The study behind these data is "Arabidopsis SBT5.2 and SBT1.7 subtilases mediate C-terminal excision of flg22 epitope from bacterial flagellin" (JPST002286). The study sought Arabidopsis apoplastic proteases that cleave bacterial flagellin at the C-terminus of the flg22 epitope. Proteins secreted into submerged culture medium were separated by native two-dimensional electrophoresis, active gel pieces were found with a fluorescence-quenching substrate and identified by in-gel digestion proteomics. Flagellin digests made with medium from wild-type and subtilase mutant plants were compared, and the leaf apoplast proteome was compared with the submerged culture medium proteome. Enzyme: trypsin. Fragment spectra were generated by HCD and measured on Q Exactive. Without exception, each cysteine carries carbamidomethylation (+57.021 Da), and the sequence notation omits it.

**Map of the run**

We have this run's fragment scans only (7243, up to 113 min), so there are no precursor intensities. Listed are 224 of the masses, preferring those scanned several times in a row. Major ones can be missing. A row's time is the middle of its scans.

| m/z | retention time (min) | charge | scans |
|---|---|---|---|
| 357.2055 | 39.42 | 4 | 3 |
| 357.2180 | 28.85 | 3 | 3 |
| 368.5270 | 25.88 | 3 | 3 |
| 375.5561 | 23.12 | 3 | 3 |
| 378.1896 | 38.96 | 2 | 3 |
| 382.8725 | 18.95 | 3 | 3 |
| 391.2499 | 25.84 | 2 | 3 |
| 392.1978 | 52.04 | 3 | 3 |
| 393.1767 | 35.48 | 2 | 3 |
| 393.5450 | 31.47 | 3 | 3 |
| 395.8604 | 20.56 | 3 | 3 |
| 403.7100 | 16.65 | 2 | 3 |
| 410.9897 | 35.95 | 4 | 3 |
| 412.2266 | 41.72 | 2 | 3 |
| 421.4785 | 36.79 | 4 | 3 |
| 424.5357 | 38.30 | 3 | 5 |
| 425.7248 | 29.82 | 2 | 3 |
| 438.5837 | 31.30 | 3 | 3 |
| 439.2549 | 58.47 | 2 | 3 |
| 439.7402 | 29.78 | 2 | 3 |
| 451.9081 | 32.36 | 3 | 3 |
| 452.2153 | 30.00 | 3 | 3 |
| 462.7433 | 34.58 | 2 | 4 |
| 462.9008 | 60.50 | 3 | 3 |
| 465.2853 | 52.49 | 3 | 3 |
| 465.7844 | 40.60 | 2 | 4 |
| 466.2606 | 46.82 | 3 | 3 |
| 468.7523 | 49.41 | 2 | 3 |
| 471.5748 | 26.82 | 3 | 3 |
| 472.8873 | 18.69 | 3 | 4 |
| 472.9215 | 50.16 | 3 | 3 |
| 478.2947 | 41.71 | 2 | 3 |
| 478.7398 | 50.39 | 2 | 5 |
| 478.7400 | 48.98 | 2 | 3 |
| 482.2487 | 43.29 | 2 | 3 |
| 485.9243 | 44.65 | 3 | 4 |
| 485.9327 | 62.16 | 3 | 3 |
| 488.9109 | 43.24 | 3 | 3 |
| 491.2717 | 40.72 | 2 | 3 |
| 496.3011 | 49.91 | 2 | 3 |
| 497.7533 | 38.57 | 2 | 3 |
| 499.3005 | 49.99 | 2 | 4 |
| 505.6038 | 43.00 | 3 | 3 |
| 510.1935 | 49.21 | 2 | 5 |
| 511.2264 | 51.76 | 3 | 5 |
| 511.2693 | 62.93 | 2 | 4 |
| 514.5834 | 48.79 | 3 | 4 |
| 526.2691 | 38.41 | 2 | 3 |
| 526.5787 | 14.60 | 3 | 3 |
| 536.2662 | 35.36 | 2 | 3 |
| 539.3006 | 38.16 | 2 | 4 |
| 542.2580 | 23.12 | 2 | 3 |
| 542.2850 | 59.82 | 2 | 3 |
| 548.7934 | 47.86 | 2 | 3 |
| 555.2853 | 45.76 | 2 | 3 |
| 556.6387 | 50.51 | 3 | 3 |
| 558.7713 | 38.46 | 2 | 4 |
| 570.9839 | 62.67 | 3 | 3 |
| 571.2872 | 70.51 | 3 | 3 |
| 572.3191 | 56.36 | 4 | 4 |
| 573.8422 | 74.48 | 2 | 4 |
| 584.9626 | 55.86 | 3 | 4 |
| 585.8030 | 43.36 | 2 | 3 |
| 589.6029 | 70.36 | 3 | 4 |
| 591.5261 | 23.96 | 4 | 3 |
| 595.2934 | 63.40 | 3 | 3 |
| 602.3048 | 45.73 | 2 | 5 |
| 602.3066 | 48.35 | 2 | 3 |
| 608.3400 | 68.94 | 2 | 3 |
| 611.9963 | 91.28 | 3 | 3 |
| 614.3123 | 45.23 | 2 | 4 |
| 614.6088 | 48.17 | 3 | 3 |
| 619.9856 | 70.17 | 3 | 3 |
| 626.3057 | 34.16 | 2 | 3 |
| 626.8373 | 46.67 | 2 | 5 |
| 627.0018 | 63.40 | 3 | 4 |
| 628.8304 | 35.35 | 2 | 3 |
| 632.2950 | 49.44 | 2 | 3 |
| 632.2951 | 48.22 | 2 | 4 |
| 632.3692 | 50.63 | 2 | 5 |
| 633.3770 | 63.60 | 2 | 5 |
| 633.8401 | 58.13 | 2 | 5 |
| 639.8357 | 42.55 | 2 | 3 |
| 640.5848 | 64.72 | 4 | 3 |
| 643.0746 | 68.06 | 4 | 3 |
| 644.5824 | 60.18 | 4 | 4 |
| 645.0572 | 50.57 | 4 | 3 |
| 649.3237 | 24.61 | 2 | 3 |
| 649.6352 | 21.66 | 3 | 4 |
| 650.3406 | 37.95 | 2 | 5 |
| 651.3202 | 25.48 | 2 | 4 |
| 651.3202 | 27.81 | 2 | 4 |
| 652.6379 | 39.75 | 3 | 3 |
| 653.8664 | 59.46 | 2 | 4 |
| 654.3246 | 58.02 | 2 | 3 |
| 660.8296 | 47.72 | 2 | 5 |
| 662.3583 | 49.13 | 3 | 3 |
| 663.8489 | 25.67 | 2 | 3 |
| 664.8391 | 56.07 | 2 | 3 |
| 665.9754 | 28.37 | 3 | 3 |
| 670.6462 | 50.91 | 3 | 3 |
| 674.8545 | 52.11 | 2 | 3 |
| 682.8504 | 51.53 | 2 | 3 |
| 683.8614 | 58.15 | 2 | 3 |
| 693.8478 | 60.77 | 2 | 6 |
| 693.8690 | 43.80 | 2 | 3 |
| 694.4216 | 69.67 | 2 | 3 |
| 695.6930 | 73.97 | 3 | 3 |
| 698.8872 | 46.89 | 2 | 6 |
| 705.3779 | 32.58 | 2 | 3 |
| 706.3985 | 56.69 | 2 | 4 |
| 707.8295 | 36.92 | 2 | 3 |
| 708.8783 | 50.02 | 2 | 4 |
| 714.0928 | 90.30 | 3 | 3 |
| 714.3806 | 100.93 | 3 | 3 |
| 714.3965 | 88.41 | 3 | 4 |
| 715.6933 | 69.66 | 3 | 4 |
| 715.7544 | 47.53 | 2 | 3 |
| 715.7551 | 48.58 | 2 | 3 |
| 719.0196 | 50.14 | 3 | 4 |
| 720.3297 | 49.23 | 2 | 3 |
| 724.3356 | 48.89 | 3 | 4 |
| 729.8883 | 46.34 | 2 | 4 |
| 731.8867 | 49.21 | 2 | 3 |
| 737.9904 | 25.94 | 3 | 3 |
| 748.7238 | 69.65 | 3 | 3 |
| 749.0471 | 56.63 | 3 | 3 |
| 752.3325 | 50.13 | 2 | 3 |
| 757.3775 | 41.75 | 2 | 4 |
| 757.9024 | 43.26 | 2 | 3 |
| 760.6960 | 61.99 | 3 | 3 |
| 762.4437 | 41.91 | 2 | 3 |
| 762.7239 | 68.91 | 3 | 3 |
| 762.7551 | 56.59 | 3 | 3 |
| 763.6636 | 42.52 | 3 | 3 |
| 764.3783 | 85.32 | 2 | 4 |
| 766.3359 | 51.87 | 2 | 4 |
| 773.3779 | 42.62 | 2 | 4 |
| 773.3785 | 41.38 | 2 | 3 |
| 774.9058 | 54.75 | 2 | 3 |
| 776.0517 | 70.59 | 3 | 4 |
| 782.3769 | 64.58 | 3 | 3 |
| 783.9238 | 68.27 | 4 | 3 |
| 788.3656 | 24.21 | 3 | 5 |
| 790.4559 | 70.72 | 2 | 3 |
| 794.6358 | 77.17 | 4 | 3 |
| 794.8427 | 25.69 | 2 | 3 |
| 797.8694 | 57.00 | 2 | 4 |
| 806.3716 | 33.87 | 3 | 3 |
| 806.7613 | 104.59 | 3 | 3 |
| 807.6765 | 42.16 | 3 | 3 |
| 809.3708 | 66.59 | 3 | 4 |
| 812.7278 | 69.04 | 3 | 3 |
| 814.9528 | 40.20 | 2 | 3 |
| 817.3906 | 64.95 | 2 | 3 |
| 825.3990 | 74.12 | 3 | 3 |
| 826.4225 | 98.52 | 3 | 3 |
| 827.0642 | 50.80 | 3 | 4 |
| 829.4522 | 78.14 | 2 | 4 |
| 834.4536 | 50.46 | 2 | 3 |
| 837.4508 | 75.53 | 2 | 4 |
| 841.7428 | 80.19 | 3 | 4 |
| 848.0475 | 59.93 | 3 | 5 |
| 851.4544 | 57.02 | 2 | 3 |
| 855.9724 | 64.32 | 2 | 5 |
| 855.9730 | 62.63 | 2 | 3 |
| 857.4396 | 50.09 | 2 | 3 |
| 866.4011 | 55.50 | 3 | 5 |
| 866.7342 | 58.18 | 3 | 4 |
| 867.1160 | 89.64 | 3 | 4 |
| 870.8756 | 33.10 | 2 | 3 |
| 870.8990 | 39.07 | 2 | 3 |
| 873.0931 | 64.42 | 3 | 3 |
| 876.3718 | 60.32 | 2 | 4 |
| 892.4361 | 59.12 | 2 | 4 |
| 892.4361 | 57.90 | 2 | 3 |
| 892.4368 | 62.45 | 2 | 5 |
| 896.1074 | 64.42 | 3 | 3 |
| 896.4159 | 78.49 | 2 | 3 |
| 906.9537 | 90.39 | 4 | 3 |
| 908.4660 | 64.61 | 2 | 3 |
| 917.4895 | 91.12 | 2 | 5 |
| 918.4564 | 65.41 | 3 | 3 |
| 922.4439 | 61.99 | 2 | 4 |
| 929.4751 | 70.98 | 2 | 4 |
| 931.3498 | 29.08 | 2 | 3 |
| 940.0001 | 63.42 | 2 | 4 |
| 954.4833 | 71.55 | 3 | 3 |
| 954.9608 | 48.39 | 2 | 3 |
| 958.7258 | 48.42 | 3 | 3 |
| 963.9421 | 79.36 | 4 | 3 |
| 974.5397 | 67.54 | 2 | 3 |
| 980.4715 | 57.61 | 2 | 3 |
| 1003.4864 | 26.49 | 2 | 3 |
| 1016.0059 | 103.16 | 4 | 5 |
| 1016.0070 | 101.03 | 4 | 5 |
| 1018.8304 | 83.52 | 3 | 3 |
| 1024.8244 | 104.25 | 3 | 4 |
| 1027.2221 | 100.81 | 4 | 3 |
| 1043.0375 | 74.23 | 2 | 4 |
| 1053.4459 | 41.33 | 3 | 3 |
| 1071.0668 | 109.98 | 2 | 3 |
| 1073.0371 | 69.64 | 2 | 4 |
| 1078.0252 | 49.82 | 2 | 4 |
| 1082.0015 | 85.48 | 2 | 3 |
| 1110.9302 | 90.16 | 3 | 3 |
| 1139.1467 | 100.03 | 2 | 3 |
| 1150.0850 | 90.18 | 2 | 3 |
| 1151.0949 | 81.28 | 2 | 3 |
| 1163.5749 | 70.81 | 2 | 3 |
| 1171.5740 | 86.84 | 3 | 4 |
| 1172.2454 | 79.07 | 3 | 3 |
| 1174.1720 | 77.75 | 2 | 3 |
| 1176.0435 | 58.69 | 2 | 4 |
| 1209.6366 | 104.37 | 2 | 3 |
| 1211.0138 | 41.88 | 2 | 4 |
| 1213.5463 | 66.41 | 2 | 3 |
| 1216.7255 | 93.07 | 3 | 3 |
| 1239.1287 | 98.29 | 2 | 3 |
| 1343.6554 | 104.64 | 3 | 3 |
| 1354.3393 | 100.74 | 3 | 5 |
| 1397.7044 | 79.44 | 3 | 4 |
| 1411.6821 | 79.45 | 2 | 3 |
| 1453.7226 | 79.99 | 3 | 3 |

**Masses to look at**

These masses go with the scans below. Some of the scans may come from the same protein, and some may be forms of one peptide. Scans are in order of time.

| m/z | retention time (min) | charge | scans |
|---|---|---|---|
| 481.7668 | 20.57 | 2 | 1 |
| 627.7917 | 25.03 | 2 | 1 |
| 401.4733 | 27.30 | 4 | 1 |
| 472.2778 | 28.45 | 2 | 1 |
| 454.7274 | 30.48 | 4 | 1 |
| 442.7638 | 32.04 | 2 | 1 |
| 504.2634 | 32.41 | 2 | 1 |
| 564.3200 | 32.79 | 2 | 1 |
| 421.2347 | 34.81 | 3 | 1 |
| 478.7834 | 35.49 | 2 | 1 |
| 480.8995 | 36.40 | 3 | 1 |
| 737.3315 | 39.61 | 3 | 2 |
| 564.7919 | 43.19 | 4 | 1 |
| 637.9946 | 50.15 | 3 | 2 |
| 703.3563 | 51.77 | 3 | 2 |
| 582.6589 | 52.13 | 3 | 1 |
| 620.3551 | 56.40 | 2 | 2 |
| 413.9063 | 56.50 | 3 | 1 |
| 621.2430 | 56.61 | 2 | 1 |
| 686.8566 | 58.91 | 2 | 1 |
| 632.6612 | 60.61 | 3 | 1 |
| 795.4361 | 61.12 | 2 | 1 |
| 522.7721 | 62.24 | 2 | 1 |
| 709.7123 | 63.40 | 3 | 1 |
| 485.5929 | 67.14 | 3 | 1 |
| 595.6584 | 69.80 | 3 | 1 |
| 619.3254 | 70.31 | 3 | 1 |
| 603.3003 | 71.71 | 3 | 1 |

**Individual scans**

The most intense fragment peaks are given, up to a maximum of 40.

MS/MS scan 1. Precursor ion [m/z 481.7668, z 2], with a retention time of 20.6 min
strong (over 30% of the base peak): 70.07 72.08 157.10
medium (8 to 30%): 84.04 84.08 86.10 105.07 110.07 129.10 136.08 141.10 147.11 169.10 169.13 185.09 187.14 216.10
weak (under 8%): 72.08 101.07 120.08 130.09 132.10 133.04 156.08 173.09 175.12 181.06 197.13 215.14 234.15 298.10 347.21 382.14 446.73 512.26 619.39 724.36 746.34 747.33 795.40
Candidates: unknown

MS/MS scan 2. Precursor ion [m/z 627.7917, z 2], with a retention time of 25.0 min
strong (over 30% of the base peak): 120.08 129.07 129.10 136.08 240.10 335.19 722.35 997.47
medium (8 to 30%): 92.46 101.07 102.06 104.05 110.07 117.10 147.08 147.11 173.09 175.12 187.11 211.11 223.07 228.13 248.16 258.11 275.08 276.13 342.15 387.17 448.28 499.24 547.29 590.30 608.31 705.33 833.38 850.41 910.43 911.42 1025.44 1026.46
Candidates:
1) EQFQNCLSTK (99%)
Matched peaks: 147.11 y1 +K, 248.16 y2 +T, 335.19 y3 +S, 448.28 y4 +L, 608.31 y5 +C, 722.35 y6 +N, 850.41 y7 +Q, 997.47 y8 +F, 499.24 y8++, 258.11 b2 +EQ, 129.10 y1-H2O, 590.30 y5-H2O, 705.33 y6-NH3, 833.38 y7-NH3, 240.10 b2-H2O, 387.17 b3-H2O, 102.06 a1, 275.08 int NC, 276.13 int QF, 101.07 imm(Q), 120.08 imm(F)

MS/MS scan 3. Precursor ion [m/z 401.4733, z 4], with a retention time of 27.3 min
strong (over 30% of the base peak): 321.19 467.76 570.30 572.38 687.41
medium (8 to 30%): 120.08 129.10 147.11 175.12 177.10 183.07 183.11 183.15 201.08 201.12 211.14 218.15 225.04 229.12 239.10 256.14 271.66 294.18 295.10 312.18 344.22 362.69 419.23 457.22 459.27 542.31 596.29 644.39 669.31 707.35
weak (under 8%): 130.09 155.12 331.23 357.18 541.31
Candidates:
1) GAGRDIVPLYETRR (90%)
Matched peaks: 175.12 y1 +R, 362.69 y5++, 419.23 y6++ +L, 467.76 y7++ +P, 312.18 y7+++, 457.22 b5, 570.30 b6 +I, 707.35 y5-NH3, 542.31 a6

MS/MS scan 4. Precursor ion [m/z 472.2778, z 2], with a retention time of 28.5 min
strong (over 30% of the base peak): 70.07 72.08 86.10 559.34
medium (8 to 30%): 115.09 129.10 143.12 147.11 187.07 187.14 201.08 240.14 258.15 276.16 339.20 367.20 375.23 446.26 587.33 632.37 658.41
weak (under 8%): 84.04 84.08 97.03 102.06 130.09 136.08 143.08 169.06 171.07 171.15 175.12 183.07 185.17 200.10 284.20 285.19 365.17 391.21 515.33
Candidates:
1) EGVVLAVEK (99%)
Matched peaks: 147.11 y1 +K, 276.16 y2 +E, 375.23 y3 +V, 446.26 y4 +A, 559.34 y5 +L, 658.41 y6 +V, 187.07 b2 +EG, 129.10 y1-H2O, 130.09 y1-NH3, 169.06 b2-H2O, 367.20 b4-H2O, 102.06 a1, 258.15 a3, 284.20 int VLA, 72.08 imm(V), 84.04 imm(E-H2O), 84.08 imm(K-NH3), 86.10 imm(L/I)

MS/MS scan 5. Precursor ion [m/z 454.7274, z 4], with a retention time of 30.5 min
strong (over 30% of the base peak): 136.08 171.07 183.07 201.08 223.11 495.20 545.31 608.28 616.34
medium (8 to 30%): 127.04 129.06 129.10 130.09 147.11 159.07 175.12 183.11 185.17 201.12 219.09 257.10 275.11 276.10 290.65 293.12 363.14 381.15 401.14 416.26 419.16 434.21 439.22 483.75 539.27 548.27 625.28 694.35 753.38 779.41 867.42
Candidates:
1) DQHNILEVNKADYEK (99%)
Matched peaks: 147.11 y1 +K, 439.22 y3 +YE, 625.28 y5 +AD, 753.38 y6 +K, 867.42 y7 +N, 434.21 y7++, 483.75 y8++ +V, 548.27 y9++ +E, 381.15 b3 +DQH, 495.20 b4 +N, 608.28 b5 +I, 129.10 y1-H2O, 130.09 y1-NH3, 539.27 y9-H2O++, 363.14 b3-H2O, 136.08 imm(Y)

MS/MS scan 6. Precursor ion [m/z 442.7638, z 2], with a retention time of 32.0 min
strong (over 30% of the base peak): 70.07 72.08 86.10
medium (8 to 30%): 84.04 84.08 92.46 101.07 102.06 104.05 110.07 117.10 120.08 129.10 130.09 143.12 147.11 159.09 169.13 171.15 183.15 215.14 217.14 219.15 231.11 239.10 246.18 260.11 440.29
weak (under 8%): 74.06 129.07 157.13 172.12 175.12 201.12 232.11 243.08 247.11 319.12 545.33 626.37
Candidates: none found

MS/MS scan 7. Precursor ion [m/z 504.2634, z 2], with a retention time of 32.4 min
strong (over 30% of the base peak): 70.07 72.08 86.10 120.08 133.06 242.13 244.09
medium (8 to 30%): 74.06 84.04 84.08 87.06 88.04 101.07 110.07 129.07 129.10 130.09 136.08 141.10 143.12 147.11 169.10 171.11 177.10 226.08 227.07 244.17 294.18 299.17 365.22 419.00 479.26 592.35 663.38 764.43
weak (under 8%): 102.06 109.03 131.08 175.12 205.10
Candidates:
1) DQTALNAFK (99%)
Matched peaks: 147.11 y1 +K, 294.18 y2 +F, 365.22 y3 +A, 479.26 y4 +N, 592.35 y5 +L, 663.38 y6 +A, 764.43 y7 +T, 244.09 b2 +DQ, 129.10 y1-H2O, 130.09 y1-NH3, 226.08 b2-H2O, 227.07 b2-NH3, 88.04 a1, 299.17 int ALN, 74.06 imm(T), 84.04 imm(Q-NH3), 84.08 imm(K-NH3), 86.10 imm(L/I), 87.06 imm(N), 101.07 imm(Q), 120.08 imm(F)

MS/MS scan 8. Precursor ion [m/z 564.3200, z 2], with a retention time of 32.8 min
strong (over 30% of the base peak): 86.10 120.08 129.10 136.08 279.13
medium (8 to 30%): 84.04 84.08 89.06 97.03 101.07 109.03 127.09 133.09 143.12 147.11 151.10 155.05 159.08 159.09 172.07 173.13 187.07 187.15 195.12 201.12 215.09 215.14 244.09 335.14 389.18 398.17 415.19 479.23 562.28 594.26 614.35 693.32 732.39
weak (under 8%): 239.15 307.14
Candidates:
1) ITGEIPAEIGK (90%)
Matched peaks: 147.11 y1 +K, 614.35 y6, 215.14 b2 +IT, 129.10 y1-H2O, 187.15 a2, 84.04 imm(E-H2O), 84.08 imm(K-NH3), 86.10 imm(L/I)

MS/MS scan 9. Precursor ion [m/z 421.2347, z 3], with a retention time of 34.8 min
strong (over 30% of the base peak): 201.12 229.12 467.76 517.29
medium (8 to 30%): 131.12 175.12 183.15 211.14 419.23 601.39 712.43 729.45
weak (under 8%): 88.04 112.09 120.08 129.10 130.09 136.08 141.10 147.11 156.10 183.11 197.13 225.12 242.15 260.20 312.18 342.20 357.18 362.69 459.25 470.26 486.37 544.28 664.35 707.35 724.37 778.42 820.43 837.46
Relative to scan 3, this peptide measures about 341.18 Da lighter. Recurring here: that scan's y1, y5++, y6++, y7++ and y7+++. Moved by the same mass: scan 3's b6 to 229.12 (b2 here).
Candidates:
1) DIVPLYETRR (99%)
Matched peaks: 175.12 y1 +R, 724.37 y5, 362.69 y5++, 837.46 y6 +L, 419.23 y6++, 467.76 y7++ +P, 312.18 y7+++, 517.29 y8++ +V, 229.12 b2 +DI, 707.35 y5-NH3, 820.43 y6-NH3, 459.25 y7-NH3++, 88.04 a1, 201.12 a2, 183.15 int PL-CO, 197.13 int VP, 211.14 int PL, 112.09 imm(R-NH3), 136.08 imm(Y)
Probable second peptide in the scan: LQDLIIK, 2+, precursor 421.77. Ions: 147.11 y1, 242.15 b2, 260.20 y2, 357.18 b3, 470.26 b4, 486.37 y4, 601.39 y5, 729.45 y6

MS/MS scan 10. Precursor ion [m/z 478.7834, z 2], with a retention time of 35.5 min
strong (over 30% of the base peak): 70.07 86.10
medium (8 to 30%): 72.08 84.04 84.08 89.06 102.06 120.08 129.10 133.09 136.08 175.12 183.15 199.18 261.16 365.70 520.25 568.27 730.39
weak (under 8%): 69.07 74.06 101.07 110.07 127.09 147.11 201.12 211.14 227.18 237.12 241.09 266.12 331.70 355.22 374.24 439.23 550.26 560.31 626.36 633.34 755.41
Candidates:
1) LIPLMNQK (95%)
Matched peaks: 147.11 y1 +K, 520.25 y4 +MNQ, 633.34 y5 +L, 730.39 y6 +P, 365.70 y6++, 227.18 b2 +LI, 129.10 y1-H2O, 199.18 a2, 183.15 int IP-CO, 211.14 int IP, 70.07 imm(P), 84.04 imm(Q-NH3), 84.08 imm(K-NH3), 86.10 imm(L/I), 101.07 imm(Q)

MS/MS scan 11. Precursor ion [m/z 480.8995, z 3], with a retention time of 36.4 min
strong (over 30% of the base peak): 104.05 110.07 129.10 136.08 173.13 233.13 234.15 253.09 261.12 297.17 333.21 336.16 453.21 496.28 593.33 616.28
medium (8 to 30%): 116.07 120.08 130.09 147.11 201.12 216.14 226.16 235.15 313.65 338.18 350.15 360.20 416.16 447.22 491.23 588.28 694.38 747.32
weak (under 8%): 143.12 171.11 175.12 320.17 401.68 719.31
Candidates:
1) SLHDYMTPYVSK (99%)
Matched peaks: 147.11 y1 +K, 234.15 y2 +S, 333.21 y3 +V, 496.28 y4 +Y, 593.33 y5 +P, 297.17 y5++, 694.38 y6 +T, 201.12 b2 +SL, 338.18 b3 +H, 453.21 b4 +D, 616.28 b5 +Y, 747.32 b6 +M, 129.10 y1-H2O, 130.09 y1-NH3, 216.14 y2-H2O, 320.17 b3-H2O, 173.13 a2, 588.28 a5, 233.13 int PY-CO, 253.09 int HD, 261.12 int PY, 416.16 int HDY, 447.22 int PYVS, 104.05 imm(M), 110.07 imm(H), 136.08 imm(Y)

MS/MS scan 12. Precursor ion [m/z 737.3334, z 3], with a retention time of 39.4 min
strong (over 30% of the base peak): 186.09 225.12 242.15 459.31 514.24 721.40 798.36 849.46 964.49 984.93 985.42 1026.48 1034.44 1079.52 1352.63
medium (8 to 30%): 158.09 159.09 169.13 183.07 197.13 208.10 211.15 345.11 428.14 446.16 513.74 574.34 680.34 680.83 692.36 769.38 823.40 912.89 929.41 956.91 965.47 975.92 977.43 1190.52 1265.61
Candidates:
1) LQGSGGDGGESWDDGAFDGVRK (99%)
Matched peaks: 459.31 y4, 574.34 y5 +D, 721.40 y6 +F, 849.46 y8 +GA, 964.49 y9 +D, 1079.52 y10 +D, 1265.61 y11 +W, 1352.63 y12 +S, 798.36 y15++ +GGE, 912.89 y18++ +GGD, 984.93 y20++ +GS, 242.15 b2 +LQ, 975.92 y20-H2O++, 225.12 b2-NH3, 158.09 int QG-CO, 186.09 int QG, 159.09 imm(W), 985.42 y20++ iso1

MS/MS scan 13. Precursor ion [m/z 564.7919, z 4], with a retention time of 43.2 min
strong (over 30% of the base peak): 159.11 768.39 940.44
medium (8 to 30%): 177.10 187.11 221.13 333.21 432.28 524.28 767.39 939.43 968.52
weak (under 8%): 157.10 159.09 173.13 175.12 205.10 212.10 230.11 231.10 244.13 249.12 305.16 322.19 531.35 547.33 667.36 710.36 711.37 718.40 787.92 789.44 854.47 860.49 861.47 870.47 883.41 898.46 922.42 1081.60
Candidates:
1) GFTQTFEINHLNGEHVVSVK (90%)
Matched peaks: 333.21 y3 +SVK, 432.28 y4 +V, 531.35 y5 +V, 854.47 y8 +GEH, 968.52 y9 +N, 1081.60 y10 +L, 787.92 y14++, 205.10 b2 +GF, 177.10 a2
Probable second peptide in the scan: SVGDGWTTFR, 2+, precursor 563.27. Ions: 175.12 y1, 187.11 b2, 244.13 b3, 322.19 y2, 524.28 y4, 710.36 y5, 767.39 y6, 939.43 y8

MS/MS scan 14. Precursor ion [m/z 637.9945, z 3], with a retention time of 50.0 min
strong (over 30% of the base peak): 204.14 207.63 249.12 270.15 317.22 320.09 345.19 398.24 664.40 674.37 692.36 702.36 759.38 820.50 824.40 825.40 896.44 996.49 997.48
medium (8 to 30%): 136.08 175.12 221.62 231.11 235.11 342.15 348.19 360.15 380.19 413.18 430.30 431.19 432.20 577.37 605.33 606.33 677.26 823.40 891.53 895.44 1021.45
Candidates:
1) RTSPPYGM[Oxidation]DAGVSFILGK (99%)
Matched peaks: 204.14 y2 +GK, 317.22 y3 +L, 430.30 y4 +I, 577.37 y5 +F, 664.40 y6 +S, 820.50 y8 +GV, 891.53 y9 +A, 345.19 b3 +RTS, 221.62 b4++ +P, 270.15 b5++ +P, 702.36 b6 +Y, 759.38 b7 +G, 380.19 b7++, 1021.45 b9 +M[Oxidation]D, 674.37 a6, 235.11 int SF, 320.09 int GM[Oxidation]D, 348.19 int SFI, 677.26 int PPYGM[Oxidation]D, 136.08 imm(Y)

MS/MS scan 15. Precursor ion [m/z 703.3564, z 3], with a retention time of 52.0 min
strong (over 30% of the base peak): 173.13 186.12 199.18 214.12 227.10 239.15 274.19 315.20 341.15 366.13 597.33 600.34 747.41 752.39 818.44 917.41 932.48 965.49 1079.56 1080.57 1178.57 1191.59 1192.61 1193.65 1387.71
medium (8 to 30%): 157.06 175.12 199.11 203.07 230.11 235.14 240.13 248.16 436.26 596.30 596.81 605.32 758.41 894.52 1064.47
Candidates:
1) SDYVQKPVPENVFEEVTK (99%)
Matched peaks: 248.16 y2 +TK, 605.32 y5 +EEV, 752.39 y6 +F, 965.49 y8 +NV, 1191.59 y10 +PE, 596.30 y10++, 1387.71 y12 +PV, 758.41 y13++ +K, 203.07 b2 +SD, 366.13 b3 +Y, 341.15 int PEN, 596.81 y10++ iso1

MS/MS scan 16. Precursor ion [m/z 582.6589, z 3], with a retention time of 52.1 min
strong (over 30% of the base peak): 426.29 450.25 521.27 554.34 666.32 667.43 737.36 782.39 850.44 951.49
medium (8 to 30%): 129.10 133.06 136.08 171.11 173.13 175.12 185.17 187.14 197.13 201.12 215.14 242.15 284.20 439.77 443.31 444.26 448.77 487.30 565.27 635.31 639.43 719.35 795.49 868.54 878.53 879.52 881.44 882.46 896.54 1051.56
Candidates:
1) RLGVQLQTIATDFQR (99%)
Matched peaks: 175.12 y1 +R, 450.25 y3 +FQ, 565.27 y4 +D, 666.32 y5 +T, 737.36 y6 +A, 850.44 y7 +I, 951.49 y8 +T, 426.29 b4, 554.34 b5 +Q, 667.43 b6 +L, 795.49 b7 +Q, 896.54 b8 +T, 448.77 b8++, 719.35 y6-H2O, 878.53 b8-H2O, 439.77 b8-H2O++, 639.43 a6, 868.54 a8, 187.14 int TI-CO, 197.13 int TI-H2O, 215.14 int TI, 242.15 int QL
Probable second peptide in the scan: IGLVFNPYGGK, 2+, precursor 582.83. Ions: 171.11 b2, 284.20 b3, 521.27 y5, 635.31 y6, 782.39 y7, 1051.56 y10

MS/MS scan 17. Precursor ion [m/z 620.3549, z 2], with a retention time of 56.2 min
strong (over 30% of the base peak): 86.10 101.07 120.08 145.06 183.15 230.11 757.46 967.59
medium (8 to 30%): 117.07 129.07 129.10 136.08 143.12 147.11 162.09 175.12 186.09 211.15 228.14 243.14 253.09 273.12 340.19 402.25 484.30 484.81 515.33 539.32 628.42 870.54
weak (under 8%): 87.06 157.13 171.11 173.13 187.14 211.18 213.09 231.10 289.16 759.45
Candidates:
1) SGQPLEILLNR (99%)
Matched peaks: 175.12 y1 +R, 289.16 y2 +N, 402.25 y3 +L, 515.33 y4 +L, 628.42 y5 +I, 757.46 y6 +E, 870.54 y7 +L, 967.59 y8 +P, 484.30 y8++, 145.06 b2 +SG, 273.12 b3 +Q, 539.32 y9-H2O++, 117.07 a2, 183.15 int PL-CO, 186.09 int GQ, 211.15 int PL, 228.14 int LN, 243.14 int LE, 340.19 int PLE, 86.10 imm(L/I), 87.06 imm(N), 101.07 imm(Q), 484.81 y8++ iso1

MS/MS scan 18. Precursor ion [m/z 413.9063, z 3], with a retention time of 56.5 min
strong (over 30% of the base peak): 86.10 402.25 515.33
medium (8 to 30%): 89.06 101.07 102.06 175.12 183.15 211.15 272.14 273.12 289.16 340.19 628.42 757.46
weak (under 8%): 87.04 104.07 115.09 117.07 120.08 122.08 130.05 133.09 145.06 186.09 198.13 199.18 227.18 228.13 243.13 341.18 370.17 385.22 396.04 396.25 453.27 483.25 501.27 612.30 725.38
Same neutral mass as scan 17, at another charge and at about the same time. Shared peaks include that scan's b2, b3, y1, y2, y3, y4, y5 and y6.
Candidates:
1) SGQPLEILLNR (99%)
Matched peaks: 175.12 y1 +R, 289.16 y2 +N, 402.25 y3 +L, 515.33 y4 +L, 628.42 y5 +I, 757.46 y6 +E, 145.06 b2 +SG, 273.12 b3 +Q, 370.17 b4 +P, 483.25 b5 +L, 612.30 b6 +E, 725.38 b7 +I, 272.14 y2-NH3, 385.22 y3-NH3, 117.07 a2, 183.15 int PL-CO, 186.09 int GQ, 199.18 int IL-CO, 211.15 int PL, 227.18 int IL, 228.13 int LN, 243.13 int LE, 340.19 int PLE, 453.27 int PLEI, 86.10 imm(L/I), 101.07 imm(Q), 102.06 imm(E)

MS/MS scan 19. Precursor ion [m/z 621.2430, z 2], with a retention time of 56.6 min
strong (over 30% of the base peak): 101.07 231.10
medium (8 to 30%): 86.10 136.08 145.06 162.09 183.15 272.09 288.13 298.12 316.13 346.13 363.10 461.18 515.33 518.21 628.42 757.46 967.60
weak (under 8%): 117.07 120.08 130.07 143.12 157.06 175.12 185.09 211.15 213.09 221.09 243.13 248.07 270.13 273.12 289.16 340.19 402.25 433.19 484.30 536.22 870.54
Candidates:
1) EWYGISCDPD (85%)
Matched peaks: 231.10 y2 +PD, 346.13 y3 +D, 316.13 b2 +EW, 536.22 b4 +YG, 213.09 y2-H2O, 298.12 b2-H2O, 461.18 b3-H2O, 518.21 b4-H2O, 288.13 a2, 221.09 int YG, 248.07 int SC, 363.10 int SCD, 86.10 imm(L/I), 136.08 imm(Y)

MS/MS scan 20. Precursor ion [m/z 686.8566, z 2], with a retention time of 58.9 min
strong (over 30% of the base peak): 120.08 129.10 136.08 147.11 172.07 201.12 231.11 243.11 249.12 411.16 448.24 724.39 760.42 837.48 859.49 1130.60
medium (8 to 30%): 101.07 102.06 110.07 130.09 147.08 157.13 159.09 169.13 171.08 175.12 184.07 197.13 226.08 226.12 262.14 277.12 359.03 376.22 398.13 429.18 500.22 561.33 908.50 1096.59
Candidates:
1) NGAGDVVAELASAAK (90%)
Matched peaks: 147.11 y1 +K, 376.22 y4 +SAA, 760.42 y8, 859.49 y9 +V, 1130.60 y12 +GDV, 172.07 b2 +NG, 243.11 b3 +A, 129.10 y1-H2O, 130.09 y1-NH3, 201.12 y2-NH3, 226.08 b3-NH3, 398.13 b5-NH3, 102.06 imm(E)

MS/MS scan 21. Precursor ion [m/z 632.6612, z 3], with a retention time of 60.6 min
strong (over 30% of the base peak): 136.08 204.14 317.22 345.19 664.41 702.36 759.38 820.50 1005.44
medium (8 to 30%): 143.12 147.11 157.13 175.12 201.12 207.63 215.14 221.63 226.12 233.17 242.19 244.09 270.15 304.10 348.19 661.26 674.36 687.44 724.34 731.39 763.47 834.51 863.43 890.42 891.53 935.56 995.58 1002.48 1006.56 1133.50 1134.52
Against scan 14, the neutral mass is about 16.00 Da lighter. Shared peaks include that scan's b5++, b6, b7, y2, y3, y6, y8 and y9. Shifted by that mass: scan 14's b9 to 1005.44.
Candidates:
1) RTSPPYGMDAGVSFILGK (99%)
Matched peaks: 147.11 y1 +K, 204.14 y2 +G, 317.22 y3 +L, 664.41 y6 +SFI, 763.47 y7 +V, 820.50 y8 +G, 891.53 y9 +A, 1006.56 y10 +D, 345.19 b3 +RTS, 221.63 b4++ +P, 270.15 b5++ +P, 702.36 b6 +Y, 759.38 b7 +G, 890.42 b8 +M, 1005.44 b9 +D, 1133.50 b11 +AG, 674.36 a6, 731.39 a7, 244.09 int DAG, 304.10 int GMD, 348.19 int SFI, 661.26 int PPYGMD, 136.08 imm(Y)

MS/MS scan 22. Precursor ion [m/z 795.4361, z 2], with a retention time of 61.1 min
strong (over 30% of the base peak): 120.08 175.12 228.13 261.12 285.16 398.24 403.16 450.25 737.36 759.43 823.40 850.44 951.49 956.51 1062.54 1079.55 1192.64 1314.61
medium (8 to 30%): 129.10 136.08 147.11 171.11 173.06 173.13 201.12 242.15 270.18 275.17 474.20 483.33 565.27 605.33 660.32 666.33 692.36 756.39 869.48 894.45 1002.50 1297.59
Against scan 16, the neutral mass is about 156.10 Da lighter. The peaks in common include that scan's y1, y3, y4, y5, y6, y7 and y8. Shifted by that mass: scan 16's b4 to 270.18 (b3 here), b5 to 398.24 (b4 here).
Candidates:
1) LGVQLQTIATDFQR (99%)
Matched peaks: 175.12 y1 +R, 450.25 y3 +FQ, 565.27 y4 +D, 666.33 y5 +T, 737.36 y6 +A, 850.44 y7 +I, 951.49 y8 +T, 1079.55 y9 +Q, 1192.64 y10 +L, 171.11 b2 +LG, 270.18 b3 +V, 398.24 b4 +Q, 228.13 int VQ, 242.15 int QL, 285.16 int GVQ, 120.08 imm(F)

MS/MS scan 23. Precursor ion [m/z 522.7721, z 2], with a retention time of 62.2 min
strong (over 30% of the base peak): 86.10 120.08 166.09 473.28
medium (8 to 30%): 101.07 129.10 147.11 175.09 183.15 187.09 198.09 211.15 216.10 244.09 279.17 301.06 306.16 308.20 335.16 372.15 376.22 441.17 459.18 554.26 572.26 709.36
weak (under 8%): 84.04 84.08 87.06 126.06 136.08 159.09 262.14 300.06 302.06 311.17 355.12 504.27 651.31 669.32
Candidates:
1) NEQSIPPLF (99%)
Matched peaks: 166.09 y1 +F, 279.17 y2 +L, 376.22 y3 +P, 473.28 y4 +P, 244.09 b2 +NE, 372.15 b3 +Q, 459.18 b4 +S, 572.26 b5 +I, 669.32 b6 +P, 355.12 b3-NH3, 441.17 b4-H2O, 554.26 b5-H2O, 651.31 b6-H2O, 87.06 a1, 216.10 a2, 183.15 int IP-CO, 211.15 int IP, 308.20 int IPP, 84.04 imm(E-H2O), 86.10 imm(L/I), 101.07 imm(Q), 120.08 imm(F)

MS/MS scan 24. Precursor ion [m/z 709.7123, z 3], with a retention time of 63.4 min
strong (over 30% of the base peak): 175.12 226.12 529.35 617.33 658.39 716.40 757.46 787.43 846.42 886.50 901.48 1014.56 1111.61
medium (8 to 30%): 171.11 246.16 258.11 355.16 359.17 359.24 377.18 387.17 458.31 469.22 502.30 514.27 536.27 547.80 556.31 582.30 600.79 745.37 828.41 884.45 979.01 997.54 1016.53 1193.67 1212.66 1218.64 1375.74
Candidates:
1) VAPAYHLYTPQEVEAVIAR (99%)
Matched peaks: 175.12 y1 +R, 246.16 y2 +A, 359.24 y3 +I, 458.31 y4 +V, 529.35 y5 +A, 658.39 y6 +E, 757.46 y7 +V, 886.50 y8 +E, 1014.56 y9 +Q, 1111.61 y10 +P, 556.31 y10++, 1212.66 y11 +T, 1375.74 y12 +Y, 979.01 y17++, 171.11 b2 +VA, 1016.53 b9, 997.54 y9-NH3, 547.80 y10-NH3++, 226.12 int PQ, 258.11 int QE, 355.16 int PQE, 469.22 int PAYH, 582.30 int PAYHL, 745.37 int PAYHLY

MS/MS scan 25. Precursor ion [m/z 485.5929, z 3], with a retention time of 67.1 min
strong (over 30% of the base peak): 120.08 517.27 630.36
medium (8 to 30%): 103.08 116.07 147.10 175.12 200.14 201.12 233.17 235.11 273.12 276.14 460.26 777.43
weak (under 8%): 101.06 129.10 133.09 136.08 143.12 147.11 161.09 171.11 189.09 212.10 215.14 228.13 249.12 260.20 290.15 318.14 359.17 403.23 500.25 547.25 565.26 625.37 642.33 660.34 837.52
Candidates:
1) STFQTLFLGGIDR (99%)
Matched peaks: 175.12 y1 +R, 290.15 y2 +D, 403.23 y3 +I, 460.26 y4 +G, 517.27 y5 +G, 630.36 y6 +L, 777.43 y7 +F, 189.09 b2 +ST, 565.26 b5 +FQT, 273.12 y2-NH3, 500.25 y5-NH3, 318.14 b3-H2O, 547.25 b5-H2O, 660.34 b6-H2O, 161.09 a2, 143.12 int LG-CO, 171.11 int LG, 215.14 int TL, 228.13 int LGG, 249.12 int TF, 276.14 int FQ, 120.08 imm(F)

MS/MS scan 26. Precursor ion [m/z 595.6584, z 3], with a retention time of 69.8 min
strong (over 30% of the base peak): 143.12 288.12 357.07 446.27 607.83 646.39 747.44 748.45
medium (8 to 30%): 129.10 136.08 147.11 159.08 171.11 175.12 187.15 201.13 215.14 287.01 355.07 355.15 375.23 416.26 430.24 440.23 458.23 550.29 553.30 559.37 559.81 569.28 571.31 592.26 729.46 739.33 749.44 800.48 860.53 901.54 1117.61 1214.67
Candidates:
1) GITGEIPPCITSLASLR (99%)
Matched peaks: 175.12 y1 +R, 375.23 y3 +SL, 446.27 y4 +A, 646.39 y6 +SL, 747.44 y7 +T, 860.53 y8 +I, 1117.61 y10 +PC, 1214.67 y11 +P, 607.83 y11++, 171.11 b2 +GI, 458.23 b5 +TGE, 571.31 b6 +I, 550.29 y10-H2O++, 553.30 b6-H2O, 143.12 a2, 159.08 int TG, 187.15 int IT-CO, 201.13 int SL, 215.14 int IT, 288.12 int TGE, 355.15 int PPC, 569.28 int PPCIT

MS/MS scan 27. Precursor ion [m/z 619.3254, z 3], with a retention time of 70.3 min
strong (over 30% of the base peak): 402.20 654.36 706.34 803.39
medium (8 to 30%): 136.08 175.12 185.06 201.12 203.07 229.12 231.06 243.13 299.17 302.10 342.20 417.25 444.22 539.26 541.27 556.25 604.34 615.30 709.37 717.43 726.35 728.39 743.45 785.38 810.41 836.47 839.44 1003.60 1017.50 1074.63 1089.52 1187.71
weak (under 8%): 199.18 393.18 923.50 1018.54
Candidates:
1) ARTDPLISYLGLYMDK (99%)
Matched peaks: 393.18 y3 +MDK, 556.25 y4 +Y, 726.35 y6 +GL, 839.44 y7 +L, 1089.52 y9 +SY, 444.22 b4, 541.27 b5 +P, 654.36 b6 +L, 836.47 b8-H2O, 136.08 imm(Y)
Probable second peptide in the scan: GSDIELILDVPSSDLER, 3+, precursor 619.98. Ions: 175.12 y1, 417.25 y3, 615.30 b6, 706.34 y6, 728.39 b7, 803.39 y7

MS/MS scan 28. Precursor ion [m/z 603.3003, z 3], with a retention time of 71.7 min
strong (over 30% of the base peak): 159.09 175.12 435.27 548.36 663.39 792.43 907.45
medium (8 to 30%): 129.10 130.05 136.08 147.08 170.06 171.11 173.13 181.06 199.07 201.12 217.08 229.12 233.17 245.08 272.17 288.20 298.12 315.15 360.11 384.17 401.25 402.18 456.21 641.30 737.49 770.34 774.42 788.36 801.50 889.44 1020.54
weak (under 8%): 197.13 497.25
Candidates:
1) WQSIGSELDEDLFIR (99%)
Matched peaks: 175.12 y1 +R, 288.20 y2 +I, 435.27 y3 +F, 548.36 y4 +L, 663.39 y5 +D, 792.43 y6 +E, 907.45 y7 +D, 1020.54 y8 +L, 315.15 b2 +WQ, 402.18 b3 +S, 788.36 b7, 774.42 y6-H2O, 889.44 y7-H2O, 298.12 b2-NH3, 384.17 b3-H2O, 497.25 b4-H2O, 641.30 b6-H2O, 770.34 b7-H2O, 171.11 int IG, 173.13 int SI-CO, 199.07 int SE-H2O, 201.12 int SI, 217.08 int SE, 229.12 int LD, 245.08 int DE, 360.11 int DED, 159.09 imm(W)

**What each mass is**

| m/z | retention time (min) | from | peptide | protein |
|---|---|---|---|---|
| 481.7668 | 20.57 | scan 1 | unknown | - |
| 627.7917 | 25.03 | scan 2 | EQFQNCLSTK | FAD-OXR |
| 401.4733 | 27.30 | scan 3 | GAGRDIVPLYETRR | ENODL19 |
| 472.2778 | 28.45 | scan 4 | EGVVLAVEK | PAE1 (or a close relative) |
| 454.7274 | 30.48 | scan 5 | DQHNILEVNKADYEK | ENODL19 |
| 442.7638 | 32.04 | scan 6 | unknown | - |
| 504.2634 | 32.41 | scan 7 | DQTALNAFK | DRT100 |
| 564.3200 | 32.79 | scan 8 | ITGEIPAEIGK | DRT100 |
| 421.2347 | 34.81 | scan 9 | DIVPLYETRR | ENODL19 |
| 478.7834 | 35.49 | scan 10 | LIPLMNQK | FAD-OXR (or a close relative) |
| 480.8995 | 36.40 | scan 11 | SLHDYMTPYVSK | FAD-OXR |
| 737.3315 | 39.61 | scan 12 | LQGSGGDGGESWDDGAFDGVRK | JAL20 |
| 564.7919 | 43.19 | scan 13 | GFTQTFEINHLNGEHVVSVK | JAL20 |
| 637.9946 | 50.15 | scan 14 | RTSPPYGM[Oxidation]DAGVSFILGK | JAL20 |
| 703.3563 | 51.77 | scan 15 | SDYVQKPVPENVFEEVTK | FAD-OXR |
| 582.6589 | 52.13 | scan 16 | RLGVQLQTIATDFQR | PBC1 (or a close relative) |
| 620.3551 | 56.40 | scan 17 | SGQPLEILLNR | FAD-OXR |
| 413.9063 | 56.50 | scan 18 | SGQPLEILLNR | FAD-OXR |
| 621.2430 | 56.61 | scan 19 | EWYGISCDPD | DRT100 |
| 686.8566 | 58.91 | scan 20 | NGAGDVVAELASAAK | FUC1 |
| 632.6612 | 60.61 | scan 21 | RTSPPYGMDAGVSFILGK | JAL20 |
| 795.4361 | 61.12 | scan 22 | LGVQLQTIATDFQR | PBC1 (or a close relative) |
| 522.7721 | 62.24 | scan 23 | NEQSIPPLF | FAD-OXR |
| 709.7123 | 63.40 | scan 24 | VAPAYHLYTPQEVEAVIAR | PAE1 |
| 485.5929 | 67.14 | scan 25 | STFQTLFLGGIDR | FAD-OXR |
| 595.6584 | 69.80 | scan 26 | GITGEIPPCITSLASLR | DRT100 |
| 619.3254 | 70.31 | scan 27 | ARTDPLISYLGLYMDK | FUC1 |
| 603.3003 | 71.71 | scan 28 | WQSIGSELDEDLFIR | FAD-OXR |

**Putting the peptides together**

- Scans 2, 10, 11, 15, 17, 18, 23, 25 and 28: 8 peptides of Berberine bridge enzyme-like 22 (FAD-OXR, Q9SUC6, Arabidopsis thaliana). These scans cover residues 27-36, 275-289, 305-325, 352-362, 375-392, 454-465 and 522-530 of its 530 residues. 1 of the peptides could also come from a close relative.
- Scans 3, 5 and 9: 3 peptides of Early nodulin-like protein 19 (ENODL19, Q9STZ8, Arabidopsis thaliana). These scans cover residues 65-79 and 92-105 of its 141 residues.
- Scans 4 and 24: 2 peptides of Proteasome subunit alpha type-5-A (PAE1, O81149, Arabidopsis thaliana). These scans cover residues 44-52 and 218-236 of its 237 residues. 1 of the peptides could also come from a close relative.
- Scans 7, 8, 19 and 26: 4 peptides of DNA damage-repair/toleration protein DRT100 (DRT100, Q00874, Arabidopsis thaliana). These scans cover residues 31-39, 62-71, 122-138 and 147-157 of its 372 residues.
- Scans 12, 13, 14 and 21: 3 peptides of Jacalin-related lectin 20 (JAL20, O80998, Arabidopsis thaliana). These scans cover residues 62-81, 306-327 and 404-421 of its 449 residues.
- Scans 16 and 22: 2 peptides of Proteasome subunit beta type-3-A (PBC1, Q9XI05, Arabidopsis thaliana). These scans cover residues 27-41 of its 204 residues. Each could also come from a close relative.
- Scans 20 and 27: 2 peptides of Alpha-L-fucosidase 1 (FUC1, Q8GW72, Arabidopsis thaliana). These scans cover residues 127-141 and 465-480 of its 506 residues.